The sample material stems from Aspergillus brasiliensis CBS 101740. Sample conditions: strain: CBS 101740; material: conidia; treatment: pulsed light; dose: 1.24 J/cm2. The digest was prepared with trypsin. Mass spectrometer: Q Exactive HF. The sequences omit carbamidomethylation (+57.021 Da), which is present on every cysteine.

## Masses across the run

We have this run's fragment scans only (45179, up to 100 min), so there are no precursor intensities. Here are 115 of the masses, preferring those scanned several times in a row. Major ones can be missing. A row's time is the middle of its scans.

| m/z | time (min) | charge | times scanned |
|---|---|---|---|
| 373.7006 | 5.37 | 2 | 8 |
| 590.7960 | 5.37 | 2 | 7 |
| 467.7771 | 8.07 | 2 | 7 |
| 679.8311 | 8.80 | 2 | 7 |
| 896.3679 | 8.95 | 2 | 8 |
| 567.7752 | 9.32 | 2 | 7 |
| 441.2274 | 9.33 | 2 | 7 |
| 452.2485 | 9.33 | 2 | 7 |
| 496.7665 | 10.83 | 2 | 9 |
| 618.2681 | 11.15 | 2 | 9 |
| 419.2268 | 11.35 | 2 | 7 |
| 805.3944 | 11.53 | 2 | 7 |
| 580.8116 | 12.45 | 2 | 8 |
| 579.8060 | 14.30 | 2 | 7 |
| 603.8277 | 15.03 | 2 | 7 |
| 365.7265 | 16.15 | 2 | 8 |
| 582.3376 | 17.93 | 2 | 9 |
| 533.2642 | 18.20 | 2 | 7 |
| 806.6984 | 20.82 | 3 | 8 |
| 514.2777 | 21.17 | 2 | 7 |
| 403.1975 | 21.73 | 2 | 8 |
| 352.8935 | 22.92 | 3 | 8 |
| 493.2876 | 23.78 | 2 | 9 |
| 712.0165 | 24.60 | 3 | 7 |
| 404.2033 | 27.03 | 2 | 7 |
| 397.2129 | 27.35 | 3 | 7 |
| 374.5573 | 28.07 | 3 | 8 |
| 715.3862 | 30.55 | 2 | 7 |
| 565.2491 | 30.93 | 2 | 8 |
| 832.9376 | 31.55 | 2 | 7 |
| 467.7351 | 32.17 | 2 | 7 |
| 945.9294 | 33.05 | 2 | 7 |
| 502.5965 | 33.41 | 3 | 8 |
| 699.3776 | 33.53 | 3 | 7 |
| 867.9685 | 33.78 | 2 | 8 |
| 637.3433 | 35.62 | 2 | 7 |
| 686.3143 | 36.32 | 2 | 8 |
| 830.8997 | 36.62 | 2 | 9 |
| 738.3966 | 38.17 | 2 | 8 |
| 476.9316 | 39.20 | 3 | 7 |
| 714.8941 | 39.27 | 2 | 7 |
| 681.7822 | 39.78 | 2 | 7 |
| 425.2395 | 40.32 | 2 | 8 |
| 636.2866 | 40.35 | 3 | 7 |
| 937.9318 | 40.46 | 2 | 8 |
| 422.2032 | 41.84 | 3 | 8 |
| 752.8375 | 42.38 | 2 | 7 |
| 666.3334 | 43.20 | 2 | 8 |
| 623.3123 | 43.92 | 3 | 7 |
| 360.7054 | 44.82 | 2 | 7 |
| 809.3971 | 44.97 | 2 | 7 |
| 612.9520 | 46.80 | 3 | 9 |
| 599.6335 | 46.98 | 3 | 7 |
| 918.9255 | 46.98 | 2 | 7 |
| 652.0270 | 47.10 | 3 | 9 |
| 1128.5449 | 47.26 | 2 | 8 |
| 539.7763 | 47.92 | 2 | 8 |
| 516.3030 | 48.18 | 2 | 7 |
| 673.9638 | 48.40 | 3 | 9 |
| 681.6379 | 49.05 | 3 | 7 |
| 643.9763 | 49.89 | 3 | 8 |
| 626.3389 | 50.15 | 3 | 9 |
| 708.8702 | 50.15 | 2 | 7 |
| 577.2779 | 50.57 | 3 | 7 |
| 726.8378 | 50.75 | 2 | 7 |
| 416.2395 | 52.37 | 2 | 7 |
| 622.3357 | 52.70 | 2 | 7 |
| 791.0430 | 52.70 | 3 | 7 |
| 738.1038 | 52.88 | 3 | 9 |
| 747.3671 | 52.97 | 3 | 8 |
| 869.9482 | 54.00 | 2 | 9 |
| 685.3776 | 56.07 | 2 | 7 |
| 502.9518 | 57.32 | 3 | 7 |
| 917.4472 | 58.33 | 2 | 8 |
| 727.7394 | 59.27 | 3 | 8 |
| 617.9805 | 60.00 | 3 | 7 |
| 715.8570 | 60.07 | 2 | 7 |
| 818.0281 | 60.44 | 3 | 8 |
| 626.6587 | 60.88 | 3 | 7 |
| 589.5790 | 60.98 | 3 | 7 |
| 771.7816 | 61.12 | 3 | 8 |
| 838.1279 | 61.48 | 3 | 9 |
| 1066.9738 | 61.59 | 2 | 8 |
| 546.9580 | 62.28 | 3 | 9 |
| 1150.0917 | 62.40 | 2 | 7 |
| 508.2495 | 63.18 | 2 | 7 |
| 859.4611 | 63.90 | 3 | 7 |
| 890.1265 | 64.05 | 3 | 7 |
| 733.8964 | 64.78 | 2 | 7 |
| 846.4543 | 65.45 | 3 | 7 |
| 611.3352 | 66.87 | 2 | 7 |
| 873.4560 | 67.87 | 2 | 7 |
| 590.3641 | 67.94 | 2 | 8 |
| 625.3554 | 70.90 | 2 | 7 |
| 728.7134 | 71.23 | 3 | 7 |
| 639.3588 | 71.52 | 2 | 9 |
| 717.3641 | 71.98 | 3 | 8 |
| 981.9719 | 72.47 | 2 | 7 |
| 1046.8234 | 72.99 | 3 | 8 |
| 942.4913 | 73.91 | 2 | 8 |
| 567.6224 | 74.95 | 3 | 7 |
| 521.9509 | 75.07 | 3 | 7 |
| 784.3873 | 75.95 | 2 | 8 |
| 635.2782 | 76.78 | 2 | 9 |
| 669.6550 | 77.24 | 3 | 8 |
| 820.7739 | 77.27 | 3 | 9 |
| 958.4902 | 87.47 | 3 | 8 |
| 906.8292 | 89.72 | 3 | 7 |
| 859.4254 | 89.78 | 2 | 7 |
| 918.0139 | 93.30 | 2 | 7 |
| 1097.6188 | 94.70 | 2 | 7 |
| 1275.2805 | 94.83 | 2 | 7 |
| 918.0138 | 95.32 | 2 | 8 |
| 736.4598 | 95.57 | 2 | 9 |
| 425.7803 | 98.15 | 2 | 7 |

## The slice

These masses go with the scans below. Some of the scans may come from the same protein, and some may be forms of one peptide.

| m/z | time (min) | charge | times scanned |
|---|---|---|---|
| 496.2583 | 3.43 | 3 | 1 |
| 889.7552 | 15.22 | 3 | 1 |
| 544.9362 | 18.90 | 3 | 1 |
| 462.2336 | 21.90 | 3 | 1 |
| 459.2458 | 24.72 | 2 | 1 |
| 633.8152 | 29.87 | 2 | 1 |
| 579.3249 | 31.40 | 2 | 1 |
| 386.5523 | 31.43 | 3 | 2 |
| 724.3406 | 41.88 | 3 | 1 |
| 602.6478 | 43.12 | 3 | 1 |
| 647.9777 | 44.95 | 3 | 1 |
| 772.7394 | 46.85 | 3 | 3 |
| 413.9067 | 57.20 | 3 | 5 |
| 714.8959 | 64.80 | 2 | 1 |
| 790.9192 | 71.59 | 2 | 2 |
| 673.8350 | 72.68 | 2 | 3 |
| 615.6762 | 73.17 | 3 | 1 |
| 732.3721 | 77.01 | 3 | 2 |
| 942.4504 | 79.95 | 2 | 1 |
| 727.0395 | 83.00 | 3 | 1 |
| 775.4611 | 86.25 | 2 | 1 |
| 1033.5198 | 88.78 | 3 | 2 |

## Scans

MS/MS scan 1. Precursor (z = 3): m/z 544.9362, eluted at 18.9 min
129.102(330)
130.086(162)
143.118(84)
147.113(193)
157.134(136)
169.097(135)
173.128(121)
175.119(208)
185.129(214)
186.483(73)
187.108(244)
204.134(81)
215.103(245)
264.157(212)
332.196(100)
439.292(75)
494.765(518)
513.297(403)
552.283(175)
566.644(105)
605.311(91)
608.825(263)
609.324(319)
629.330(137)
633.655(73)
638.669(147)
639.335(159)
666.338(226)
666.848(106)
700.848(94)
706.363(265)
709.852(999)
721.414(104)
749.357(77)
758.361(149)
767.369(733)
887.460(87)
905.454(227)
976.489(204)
Likeliest peptide: VDSDLDNRGTLGSQR (confidence 99%)
From: Cell surface protein (ASPBRDRAFT_190547, A0A1L9UZV7)
Identified fragments:
* 175.12 = y1
* 494.77 = y9 2+
* 552.28 = y10 2+
* 608.83 = y11 2+
* 666.34 = y12 2+
* 709.85 = y13 2+
* 767.37 = y14 2+
* 215.10 = b2
* 700.85 = y13-H2O 2+
* 758.36 = y14-H2O 2+
* 187.11 = a2
* 609.32 = y11 2+ isotope

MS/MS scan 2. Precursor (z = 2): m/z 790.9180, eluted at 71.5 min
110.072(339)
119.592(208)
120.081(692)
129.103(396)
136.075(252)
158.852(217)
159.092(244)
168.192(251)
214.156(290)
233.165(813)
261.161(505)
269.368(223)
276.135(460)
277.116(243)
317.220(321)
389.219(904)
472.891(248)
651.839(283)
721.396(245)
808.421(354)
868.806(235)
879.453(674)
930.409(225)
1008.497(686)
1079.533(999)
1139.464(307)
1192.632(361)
Likeliest peptide: LFQLAEASFEQVAK (confidence 99%)
From: Uncharacterized protein (ASPBRDRAFT_193969, A0A1L9UUE7)
Identified fragments:
* 317.22 = y3
* 721.40 = y6
* 808.42 = y7
* 879.45 = y8
* 1008.50 = y9
* 1079.53 = y10
* 1192.63 = y11
* 261.16 = b2
* 389.22 = b3
* 129.10 = y1-H2O
* 651.84 = y12-H2O 2+
* 233.17 = a2
* 276.14 = int FQ
* 120.08 = immonium F

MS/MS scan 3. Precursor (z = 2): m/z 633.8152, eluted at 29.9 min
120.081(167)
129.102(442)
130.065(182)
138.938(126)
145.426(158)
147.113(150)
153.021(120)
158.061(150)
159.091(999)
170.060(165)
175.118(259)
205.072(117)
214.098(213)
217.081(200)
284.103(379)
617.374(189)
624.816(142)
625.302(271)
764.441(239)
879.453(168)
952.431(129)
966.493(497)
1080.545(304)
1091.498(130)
Likeliest peptide: WNSDFNSLRK (confidence 99%)
From: Uncharacterized protein (ASPBRDRAFT_193969, A0A1L9UUE7)
Identified fragments:
* 147.11 = y1
* 617.37 = y5
* 764.44 = y6
* 966.49 = y8
* 1080.55 = y9
* 129.10 = y1-H2O
* 284.10 = b2-NH3
* 624.82 = parent-H2O 2+
* 625.30 = parent-NH3 2+
* 120.08 = immonium F
* 159.09 = immonium W

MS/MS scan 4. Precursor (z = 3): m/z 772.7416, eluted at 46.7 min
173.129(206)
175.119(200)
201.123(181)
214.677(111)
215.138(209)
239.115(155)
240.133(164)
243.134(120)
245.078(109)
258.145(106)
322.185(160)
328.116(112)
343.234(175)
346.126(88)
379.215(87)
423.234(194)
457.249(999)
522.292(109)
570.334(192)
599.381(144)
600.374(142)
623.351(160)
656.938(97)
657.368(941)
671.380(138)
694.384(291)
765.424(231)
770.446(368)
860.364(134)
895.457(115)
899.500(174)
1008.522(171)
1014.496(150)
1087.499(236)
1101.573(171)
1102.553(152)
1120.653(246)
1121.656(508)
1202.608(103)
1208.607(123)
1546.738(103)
Likeliest peptide: VTGITIKGENTTSDEISIPNAR (confidence 90%)
From: Uncharacterized protein (ASPBRDRAFT_193969, A0A1L9UUE7)
Identified fragments:
* 175.12 = y1
* 457.25 = y4
* 570.33 = y5
* 657.37 = y6
* 770.45 = y7
* 899.50 = y8
* 1101.57 = y10
* 1202.61 = y11
* 201.12 = b2
* 258.15 = b3
* 1546.74 = b15
* 240.13 = b3-H2O
* 173.13 = a2
* 215.14 = int IT
* 243.13 = int EI
* 245.08 = int DE
* 343.23 = int TIK

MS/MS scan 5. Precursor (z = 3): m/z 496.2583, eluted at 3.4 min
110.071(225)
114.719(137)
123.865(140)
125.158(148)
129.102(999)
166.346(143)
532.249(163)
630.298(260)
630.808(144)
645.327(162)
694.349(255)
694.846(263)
Likeliest peptide: VKDNQEKIENNR (confidence 90%)
From: 26S proteasome regulatory subunit 6A (ASPBRDRAFT_44893, A0A1L9UG72)
Identified fragments:
* 532.25 = y4
* 645.33 = y5
* 630.30 = y10 2+
* 694.35 = y11 2+
* 694.85 = y11 2+ isotope

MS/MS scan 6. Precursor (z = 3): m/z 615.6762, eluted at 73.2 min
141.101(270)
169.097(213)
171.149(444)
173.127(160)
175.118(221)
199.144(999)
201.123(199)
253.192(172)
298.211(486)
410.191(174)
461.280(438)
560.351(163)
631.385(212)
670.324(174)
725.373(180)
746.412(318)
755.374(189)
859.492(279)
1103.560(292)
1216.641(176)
Likeliest peptide: APSIIFIDELDAVGTKR (confidence 99%)
From: 26S proteasome regulatory subunit 6A (ASPBRDRAFT_44893, A0A1L9UG72)
Identified fragments:
* 175.12 = y1
* 461.28 = y4
* 560.35 = y5
* 631.39 = y6
* 746.41 = y7
* 859.49 = y8
* 1103.56 = y10
* 1216.64 = y11
* 169.10 = b2
* 141.10 = a2
* 173.13 = int SI-CO
* 201.12 = int SI

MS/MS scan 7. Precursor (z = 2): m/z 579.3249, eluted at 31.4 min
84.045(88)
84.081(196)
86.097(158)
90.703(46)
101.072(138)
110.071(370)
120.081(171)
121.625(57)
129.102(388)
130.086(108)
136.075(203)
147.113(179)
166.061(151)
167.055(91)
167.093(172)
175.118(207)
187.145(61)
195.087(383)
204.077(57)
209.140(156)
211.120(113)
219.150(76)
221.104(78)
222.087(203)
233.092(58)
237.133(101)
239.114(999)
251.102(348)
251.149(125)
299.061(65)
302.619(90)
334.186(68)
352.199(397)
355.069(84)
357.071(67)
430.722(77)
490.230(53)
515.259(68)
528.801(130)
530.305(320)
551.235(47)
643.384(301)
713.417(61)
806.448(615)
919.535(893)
Likeliest peptide: THLYIGIGQR (confidence 99%)
From: Multicopper oxidase (ASPBRDRAFT_197903, A0A1L9UEW8)
Identified fragments:
* 175.12 = y1
* 530.31 = y5
* 643.38 = y6
* 806.45 = y7
* 919.54 = y8
* 528.80 = y9 2+
* 239.11 = b2
* 352.20 = b3
* 515.26 = b4
* 221.10 = b2-H2O
* 334.19 = b3-H2O
* 211.12 = a2
* 251.15 = int HL
* 84.05 = immonium Q-NH3
* 86.10 = immonium L/I
* 101.07 = immonium Q
* 110.07 = immonium H
* 136.08 = immonium Y

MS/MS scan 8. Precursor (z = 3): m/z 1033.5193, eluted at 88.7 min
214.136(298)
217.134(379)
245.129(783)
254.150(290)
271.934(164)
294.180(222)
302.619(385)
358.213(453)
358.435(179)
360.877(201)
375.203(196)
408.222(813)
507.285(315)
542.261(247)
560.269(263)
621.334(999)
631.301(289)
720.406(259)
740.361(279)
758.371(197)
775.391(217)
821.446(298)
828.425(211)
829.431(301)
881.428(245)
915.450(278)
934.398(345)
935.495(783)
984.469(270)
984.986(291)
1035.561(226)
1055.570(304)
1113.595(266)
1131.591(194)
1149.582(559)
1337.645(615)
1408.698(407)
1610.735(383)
Likeliest peptide: ATVEFNLASVVPFISDAGMDVNTVNVNFK (confidence 90%)
From: Uncharacterized protein (ASPBRDRAFT_193969, A0A1L9UUE7)
Identified fragments:
* 294.18 = y2
* 408.22 = y3
* 507.29 = y4
* 254.15 = y4 2+
* 621.33 = y5
* 720.41 = y6
* 821.45 = y7
* 935.50 = y8
* 1149.58 = y10
* 1337.65 = y12
* 1408.70 = y13
* 1610.74 = y15
* 984.47 = y18 2+
* 775.39 = b7
* 1131.59 = b11
* 758.37 = b7-NH3
* 828.43 = b8-H2O
* 915.45 = b9-H2O
* 1113.60 = b11-H2O
* 217.13 = int PF-CO
* 245.13 = int PF
* 358.21 = int PFI
* 375.20 = int FNL
* 560.27 = int PFISD
* 631.30 = int PFISDA

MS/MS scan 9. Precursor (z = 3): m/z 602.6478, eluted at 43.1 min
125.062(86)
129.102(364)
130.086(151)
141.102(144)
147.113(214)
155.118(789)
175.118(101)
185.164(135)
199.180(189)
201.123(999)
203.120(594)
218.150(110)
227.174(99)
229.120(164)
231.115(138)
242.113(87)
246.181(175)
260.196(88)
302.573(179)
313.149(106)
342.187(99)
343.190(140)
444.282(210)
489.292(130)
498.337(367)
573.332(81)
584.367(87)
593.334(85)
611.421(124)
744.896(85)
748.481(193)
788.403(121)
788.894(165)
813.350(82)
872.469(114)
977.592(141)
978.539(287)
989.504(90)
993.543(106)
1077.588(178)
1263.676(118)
Likeliest peptide: VMSGPAWVNYKEPTVK (confidence 99%)
From: Multicopper oxidase (ASPBRDRAFT_197903, A0A1L9UEW8)
Identified fragments:
* 147.11 = y1
* 246.18 = y2
* 444.28 = y4
* 573.33 = y5
* 978.54 = y8
* 1077.59 = y9
* 1263.68 = y10
* 744.90 = y13 2+
* 788.40 = y14 2+
* 231.12 = b2
* 129.10 = y1-H2O
* 130.09 = y1-NH3
* 203.12 = a2
* 242.11 = int SGP
* 313.15 = int SGPA

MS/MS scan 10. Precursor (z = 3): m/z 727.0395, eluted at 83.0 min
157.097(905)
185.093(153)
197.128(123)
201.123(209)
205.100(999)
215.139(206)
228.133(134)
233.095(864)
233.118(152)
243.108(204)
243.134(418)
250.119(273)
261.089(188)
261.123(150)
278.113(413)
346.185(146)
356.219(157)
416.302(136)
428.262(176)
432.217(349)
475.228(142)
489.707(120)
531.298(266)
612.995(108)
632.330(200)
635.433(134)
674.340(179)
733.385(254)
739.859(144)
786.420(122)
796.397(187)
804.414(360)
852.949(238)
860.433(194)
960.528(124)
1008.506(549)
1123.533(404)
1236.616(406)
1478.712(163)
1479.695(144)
Likeliest peptide: TMLELLNQLDGFASDDRIK (confidence 99%)
From: 26S proteasome regulatory subunit 6A (ASPBRDRAFT_44893, A0A1L9UG72)
Identified fragments:
* 416.30 = y3
* 733.39 = y6
* 804.41 = y7
* 1008.51 = y9
* 1123.53 = y10
* 1236.62 = y11
* 1478.71 = y13
* 739.86 = y13 2+
* 796.40 = y14 2+
* 852.95 = y15 2+
* 233.10 = b2
* 346.19 = b3
* 475.23 = b4
* 786.42 = y7-H2O
* 674.34 = y12-NH3 2+
* 205.10 = a2
* 215.14 = int LE-CO
* 228.13 = int LN
* 243.11 = int NQ
* 243.13 = int LE
* 356.22 = int LEL

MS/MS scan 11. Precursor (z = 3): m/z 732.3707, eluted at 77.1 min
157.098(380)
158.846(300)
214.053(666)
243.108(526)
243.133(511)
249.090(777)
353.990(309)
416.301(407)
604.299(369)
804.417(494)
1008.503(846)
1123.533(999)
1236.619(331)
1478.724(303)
Against scan 10, this peptide measures about 15.99 Da heavier. The peaks in common include scan 10's y3, y7, y9, y10, y11 and y13. Shifted by that mass: that scan's b2 to 249.09.
Likeliest peptide: TM[Oxidation]LELLNQLDGFASDDRIK (confidence 90%)
From: 26S proteasome regulatory subunit 6A (ASPBRDRAFT_44893, A0A1L9UG72)
Identified fragments:
* 416.30 = y3
* 804.42 = y7
* 1008.50 = y9
* 1123.53 = y10
* 1236.62 = y11
* 1478.72 = y13
* 249.09 = b2
* 604.30 = b5
* 243.11 = int NQ
* 243.13 = int LE

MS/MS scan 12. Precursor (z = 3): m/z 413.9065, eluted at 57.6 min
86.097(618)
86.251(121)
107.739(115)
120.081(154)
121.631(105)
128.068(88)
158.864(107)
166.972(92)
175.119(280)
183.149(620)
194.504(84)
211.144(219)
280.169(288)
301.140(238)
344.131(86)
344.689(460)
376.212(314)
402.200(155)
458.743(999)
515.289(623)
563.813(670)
Likeliest peptide: IPILDELRDR (confidence 99%)
From: Uncharacterized protein (ASPBRDRAFT_193969, A0A1L9UUE7)
Identified fragments:
* 175.12 = y1
* 280.17 = y4 2+
* 344.69 = y5 2+
* 402.20 = y6 2+
* 458.74 = y7 2+
* 515.29 = y8 2+
* 563.81 = y9 2+
* 376.21 = y9 3+
* 211.14 = b2
* 183.15 = a2
* 86.10 = immonium L/I

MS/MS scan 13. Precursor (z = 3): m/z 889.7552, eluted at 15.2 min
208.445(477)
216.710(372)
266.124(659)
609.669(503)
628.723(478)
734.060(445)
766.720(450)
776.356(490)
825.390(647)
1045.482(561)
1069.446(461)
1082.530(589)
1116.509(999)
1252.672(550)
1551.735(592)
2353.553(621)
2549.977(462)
Likeliest peptide: HQGLASSSYNAPGQSTAGPHSSNVANK (confidence 60%) / another sequence or form (confidence 40%)
From: Cell surface protein (ASPBRDRAFT_190547, A0A1L9UZV7), if the peptide is right
Identified fragments:
* 1551.74 = y16
* 266.12 = b2
* 1045.48 = b10
* 1116.51 = b11

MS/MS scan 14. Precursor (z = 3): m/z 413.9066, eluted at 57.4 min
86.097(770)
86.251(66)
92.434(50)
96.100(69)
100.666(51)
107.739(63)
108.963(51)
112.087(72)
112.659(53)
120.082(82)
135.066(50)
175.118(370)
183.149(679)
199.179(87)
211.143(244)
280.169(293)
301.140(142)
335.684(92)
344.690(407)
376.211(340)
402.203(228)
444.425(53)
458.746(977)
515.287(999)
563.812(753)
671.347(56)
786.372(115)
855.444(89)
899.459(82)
Same precursor as scan 12 and at about the same time. Shared peaks include that scan's y1, y4 2+, y5 2+, y6 2+, y7 2+, y8 2+, y9 2+ and y9 3+.
Likeliest peptide: IPILDELRDR (confidence 99%)
From: Uncharacterized protein (ASPBRDRAFT_193969, A0A1L9UUE7)
Identified fragments:
* 175.12 = y1
* 280.17 = y4 2+
* 344.69 = y5 2+
* 402.20 = y6 2+
* 458.75 = y7 2+
* 515.29 = y8 2+
* 563.81 = y9 2+
* 376.21 = y9 3+
* 211.14 = b2
* 671.35 = y5-NH3
* 335.68 = y5-H2O 2+
* 786.37 = y6-NH3
* 899.46 = y7-NH3
* 183.15 = a2
* 86.10 = immonium L/I
* 112.09 = immonium R-NH3

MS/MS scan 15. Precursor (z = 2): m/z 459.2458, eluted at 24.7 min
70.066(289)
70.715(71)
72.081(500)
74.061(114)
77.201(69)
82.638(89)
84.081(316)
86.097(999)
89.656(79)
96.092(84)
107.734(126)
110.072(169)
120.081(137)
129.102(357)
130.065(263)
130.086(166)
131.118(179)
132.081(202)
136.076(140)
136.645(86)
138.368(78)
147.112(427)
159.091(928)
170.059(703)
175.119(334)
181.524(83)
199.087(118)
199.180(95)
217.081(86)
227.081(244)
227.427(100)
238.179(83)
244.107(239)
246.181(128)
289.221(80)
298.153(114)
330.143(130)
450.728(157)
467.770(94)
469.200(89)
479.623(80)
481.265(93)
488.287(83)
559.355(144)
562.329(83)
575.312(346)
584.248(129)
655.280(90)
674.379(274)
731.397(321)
Likeliest peptide: WGVSGNAVK (confidence 99%)
From: Uncharacterized protein (ASPBRDRAFT_193969, A0A1L9UUE7)
Identified fragments:
* 147.11 = y1
* 246.18 = y2
* 488.29 = y5
* 575.31 = y6
* 674.38 = y7
* 731.40 = y8
* 244.11 = b2
* 129.10 = y1-H2O
* 130.09 = y1-NH3
* 584.25 = b6-NH3
* 655.28 = b7-NH3
* 450.73 = parent-NH3 2+
* 72.08 = immonium V
* 84.08 = immonium K-NH3
* 159.09 = immonium W

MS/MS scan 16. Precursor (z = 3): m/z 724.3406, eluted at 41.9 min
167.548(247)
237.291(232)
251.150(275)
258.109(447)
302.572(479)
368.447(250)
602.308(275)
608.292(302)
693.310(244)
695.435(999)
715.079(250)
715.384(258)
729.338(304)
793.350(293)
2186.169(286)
Likeliest peptide: VHDHLLLEEEYVENM[Oxidation]ER (confidence 90%)
From: 26S proteasome regulatory subunit 4 homolog (ASPBRDRAFT_57964, A0A1L9UAB2)
Identified fragments:
* 793.35 = y6
* 602.31 = b5
* 715.38 = b6
* 608.29 = b10 2+

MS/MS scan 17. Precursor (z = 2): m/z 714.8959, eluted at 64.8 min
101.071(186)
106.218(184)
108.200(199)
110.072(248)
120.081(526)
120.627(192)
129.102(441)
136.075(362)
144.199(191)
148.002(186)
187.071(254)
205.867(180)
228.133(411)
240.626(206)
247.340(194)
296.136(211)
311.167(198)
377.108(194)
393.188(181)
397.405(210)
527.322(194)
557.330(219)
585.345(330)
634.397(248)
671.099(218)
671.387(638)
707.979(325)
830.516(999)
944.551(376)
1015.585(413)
Likeliest peptide: ADVQANPVFQLVK (confidence 90%)
From: Citrate synthase (ASPBRDRAFT_46350, A0A1L9UBK7)
Identified fragments:
* 634.40 = y5
* 830.52 = y7
* 944.55 = y8
* 1015.59 = y9
* 187.07 = b2
* 129.10 = y1-H2O
* 101.07 = immonium Q
* 120.08 = immonium F

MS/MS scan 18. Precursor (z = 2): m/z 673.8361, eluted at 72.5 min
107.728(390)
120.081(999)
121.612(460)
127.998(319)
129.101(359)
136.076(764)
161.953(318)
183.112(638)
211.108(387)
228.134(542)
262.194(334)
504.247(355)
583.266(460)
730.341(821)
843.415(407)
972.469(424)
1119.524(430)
Likeliest peptide: LNFELFGSYEK (confidence 99%)
From: Uncharacterized protein (ASPBRDRAFT_193969, A0A1L9UUE7)
Identified fragments:
* 583.27 = y5
* 730.34 = y6
* 843.42 = y7
* 972.47 = y8
* 1119.52 = y9
* 228.13 = b2
* 504.25 = b4
* 129.10 = y1-H2O
* 211.11 = b2-NH3
* 120.08 = immonium F
* 136.08 = immonium Y

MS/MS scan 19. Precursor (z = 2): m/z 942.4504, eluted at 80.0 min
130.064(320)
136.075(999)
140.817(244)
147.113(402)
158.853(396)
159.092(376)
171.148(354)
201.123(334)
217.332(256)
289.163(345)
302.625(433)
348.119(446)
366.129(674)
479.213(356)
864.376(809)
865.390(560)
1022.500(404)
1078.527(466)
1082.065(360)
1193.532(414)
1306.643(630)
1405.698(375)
Likeliest peptide: DSYLVLDTLPAEYDNR (confidence 90%)
From: 26S proteasome regulatory subunit 6A (ASPBRDRAFT_44893, A0A1L9UG72)
Identified fragments:
* 289.16 = y2
* 864.38 = y7
* 1078.53 = y9
* 1193.53 = y10
* 1306.64 = y11
* 1405.70 = y12
* 366.13 = b3
* 479.21 = b4
* 348.12 = b3-H2O
* 136.08 = immonium Y

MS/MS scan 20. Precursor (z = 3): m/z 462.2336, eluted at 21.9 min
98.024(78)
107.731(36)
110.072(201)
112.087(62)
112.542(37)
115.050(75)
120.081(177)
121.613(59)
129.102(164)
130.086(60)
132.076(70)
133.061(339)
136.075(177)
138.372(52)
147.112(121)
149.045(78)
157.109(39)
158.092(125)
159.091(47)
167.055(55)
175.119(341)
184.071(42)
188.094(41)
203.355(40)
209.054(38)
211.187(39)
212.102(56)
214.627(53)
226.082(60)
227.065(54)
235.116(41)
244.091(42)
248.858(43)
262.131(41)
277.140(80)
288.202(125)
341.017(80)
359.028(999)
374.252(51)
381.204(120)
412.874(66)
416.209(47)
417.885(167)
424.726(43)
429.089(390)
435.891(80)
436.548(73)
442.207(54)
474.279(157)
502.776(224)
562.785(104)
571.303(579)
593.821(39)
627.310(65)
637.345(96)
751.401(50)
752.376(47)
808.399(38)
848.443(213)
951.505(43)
Likeliest peptide: DQHRPNYWIR (confidence 99%)
From: Multicopper oxidase (ASPBRDRAFT_197903, A0A1L9UEW8)
Identified fragments:
* 175.12 = y1
* 288.20 = y2
* 474.28 = y3
* 637.35 = y4
* 751.40 = y5
* 848.44 = y6
* 424.73 = y6 2+
* 502.78 = y7 2+
* 571.30 = y8 2+
* 381.20 = y8 3+
* 244.09 = b2
* 157.11 = y1-H2O
* 158.09 = y1-NH3
* 416.21 = y6-NH3 2+
* 562.79 = y8-NH3 2+
* 226.08 = b2-H2O
* 227.07 = b2-NH3
* 110.07 = immonium H
* 112.09 = immonium R-NH3
* 136.08 = immonium Y
* 159.09 = immonium W

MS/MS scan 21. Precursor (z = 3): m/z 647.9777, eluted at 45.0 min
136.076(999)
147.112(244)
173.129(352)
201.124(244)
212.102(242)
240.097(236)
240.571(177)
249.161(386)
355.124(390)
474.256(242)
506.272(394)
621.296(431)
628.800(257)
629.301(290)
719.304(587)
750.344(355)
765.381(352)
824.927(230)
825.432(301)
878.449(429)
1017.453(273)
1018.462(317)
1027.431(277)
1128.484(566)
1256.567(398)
Likeliest peptide: EQDISIKTNYEDYAPR (confidence 90%)
From: Multicopper oxidase (ASPBRDRAFT_197903, A0A1L9UEW8)
Identified fragments:
* 506.27 = y4
* 621.30 = y5
* 750.34 = y6
* 1027.43 = y8
* 1128.48 = y9
* 1256.57 = y10
* 628.80 = y10 2+
* 240.10 = b2-H2O
* 355.12 = b3-H2O
* 173.13 = int IS-CO
* 201.12 = int IS
* 136.08 = immonium Y
* 629.30 = y10 2+ isotope

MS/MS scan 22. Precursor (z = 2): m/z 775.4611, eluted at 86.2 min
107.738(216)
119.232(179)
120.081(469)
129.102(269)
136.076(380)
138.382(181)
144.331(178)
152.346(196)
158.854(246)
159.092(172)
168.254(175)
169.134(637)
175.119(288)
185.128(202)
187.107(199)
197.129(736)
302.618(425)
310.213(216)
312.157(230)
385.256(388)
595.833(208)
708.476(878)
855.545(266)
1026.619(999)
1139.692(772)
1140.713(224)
Likeliest peptide: DVPVIGNFPILPLR (confidence 99%)
From: Actin-related protein 2/3 complex subunit 3 (ASPBRDRAFT_196255, A0A1L9UKH4)
Identified fragments:
* 175.12 = y1
* 385.26 = y3
* 708.48 = y6
* 855.55 = y7
* 1026.62 = y9
* 1139.69 = y10
* 312.16 = b3
* 187.11 = a2
* 169.13 = int VP-CO
* 197.13 = int VP
* 310.21 = int PVI
* 120.08 = immonium F

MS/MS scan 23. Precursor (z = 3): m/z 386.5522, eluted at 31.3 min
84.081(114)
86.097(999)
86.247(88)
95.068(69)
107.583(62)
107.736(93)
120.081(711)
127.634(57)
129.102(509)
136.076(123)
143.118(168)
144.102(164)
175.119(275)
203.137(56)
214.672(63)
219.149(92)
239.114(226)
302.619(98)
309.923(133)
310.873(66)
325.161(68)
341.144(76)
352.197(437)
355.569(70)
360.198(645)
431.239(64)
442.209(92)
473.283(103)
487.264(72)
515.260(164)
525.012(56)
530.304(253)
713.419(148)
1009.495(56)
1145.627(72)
Same neutral mass as scan 7, at another charge and at about the same time. Shared peaks include scan 7's b2, b3, b4, y1 and y5.
Likeliest peptide: THLYIGIGQR (confidence 99%)
From: Multicopper oxidase (ASPBRDRAFT_197903, A0A1L9UEW8)
Identified fragments:
* 175.12 = y1
* 360.20 = y3
* 473.28 = y4
* 530.30 = y5
* 239.11 = b2
* 352.20 = b3
* 515.26 = b4
* 487.26 = a4
* 86.10 = immonium L/I
* 136.08 = immonium Y

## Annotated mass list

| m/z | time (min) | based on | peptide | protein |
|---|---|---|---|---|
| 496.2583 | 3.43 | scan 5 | VKDNQEKIENNR | 26S proteasome regulatory subunit 6A (A0A1L9UG72) |
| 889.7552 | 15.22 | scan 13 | HQGLASSSYNAPGQSTAGPHSSNVANK (uncertain) | Cell surface protein (A0A1L9UZV7), if the peptide is right |
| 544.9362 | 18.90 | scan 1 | VDSDLDNRGTLGSQR | Cell surface protein (A0A1L9UZV7) |
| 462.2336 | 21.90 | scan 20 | DQHRPNYWIR | Multicopper oxidase (A0A1L9UEW8) |
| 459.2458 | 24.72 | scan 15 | WGVSGNAVK | Uncharacterized protein (A0A1L9UUE7) |
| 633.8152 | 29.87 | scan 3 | WNSDFNSLRK | Uncharacterized protein (A0A1L9UUE7) |
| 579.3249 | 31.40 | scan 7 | THLYIGIGQR | Multicopper oxidase (A0A1L9UEW8) |
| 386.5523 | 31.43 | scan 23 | THLYIGIGQR | Multicopper oxidase (A0A1L9UEW8) |
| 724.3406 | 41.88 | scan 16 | VHDHLLLEEEYVENM[Oxidation]ER | 26S proteasome regulatory subunit 4 homolog (A0A1L9UAB2) |
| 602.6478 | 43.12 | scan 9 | VMSGPAWVNYKEPTVK | Multicopper oxidase (A0A1L9UEW8) |
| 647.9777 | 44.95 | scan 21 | EQDISIKTNYEDYAPR | Multicopper oxidase (A0A1L9UEW8) |
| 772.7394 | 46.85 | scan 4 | VTGITIKGENTTSDEISIPNAR | Uncharacterized protein (A0A1L9UUE7) |
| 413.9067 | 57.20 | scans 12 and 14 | IPILDELRDR | Uncharacterized protein (A0A1L9UUE7) |
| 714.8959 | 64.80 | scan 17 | ADVQANPVFQLVK | Citrate synthase (A0A1L9UBK7) |
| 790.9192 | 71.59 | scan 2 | LFQLAEASFEQVAK | Uncharacterized protein (A0A1L9UUE7) |
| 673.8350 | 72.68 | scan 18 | LNFELFGSYEK | Uncharacterized protein (A0A1L9UUE7) |
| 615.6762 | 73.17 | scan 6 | APSIIFIDELDAVGTKR | 26S proteasome regulatory subunit 6A (A0A1L9UG72) |
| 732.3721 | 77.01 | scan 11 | TM[Oxidation]LELLNQLDGFASDDRIK | 26S proteasome regulatory subunit 6A (A0A1L9UG72) |
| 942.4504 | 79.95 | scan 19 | DSYLVLDTLPAEYDNR | 26S proteasome regulatory subunit 6A (A0A1L9UG72) |
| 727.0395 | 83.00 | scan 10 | TMLELLNQLDGFASDDRIK | 26S proteasome regulatory subunit 6A (A0A1L9UG72) |
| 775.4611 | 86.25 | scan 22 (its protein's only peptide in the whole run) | DVPVIGNFPILPLR | Actin-related protein 2/3 complex subunit 3 (A0A1L9UKH4) (rests on one peptide) |
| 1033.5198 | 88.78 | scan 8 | ATVEFNLASVVPFISDAGMDVNTVNVNFK | Uncharacterized protein (A0A1L9UUE7) |

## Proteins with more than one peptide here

- Scans 2, 3, 4, 8, 12, 14, 15 and 18: 7 peptides of Uncharacterized protein (ASPBRDRAFT_193969, A0A1L9UUE7). These scans cover residues 37-46, 561-571, 792-801, 828-856, 1263-1276, 1439-1447 and 1585-1606 of its 1728 residues.
- Scans 5, 6, 10, 11 and 19: 4 peptides of 26S proteasome regulatory subunit 6A (ASPBRDRAFT_44893, A0A1L9UG72). These scans cover residues 96-107, 180-195, 303-319 and 333-351 of its 464 residues.
- Scans 7, 9, 20, 21 and 23: 4 peptides of Multicopper oxidase (ASPBRDRAFT_197903, A0A1L9UEW8). These scans cover residues 126-141, 379-388, 399-408 and 509-524 of its 716 residues.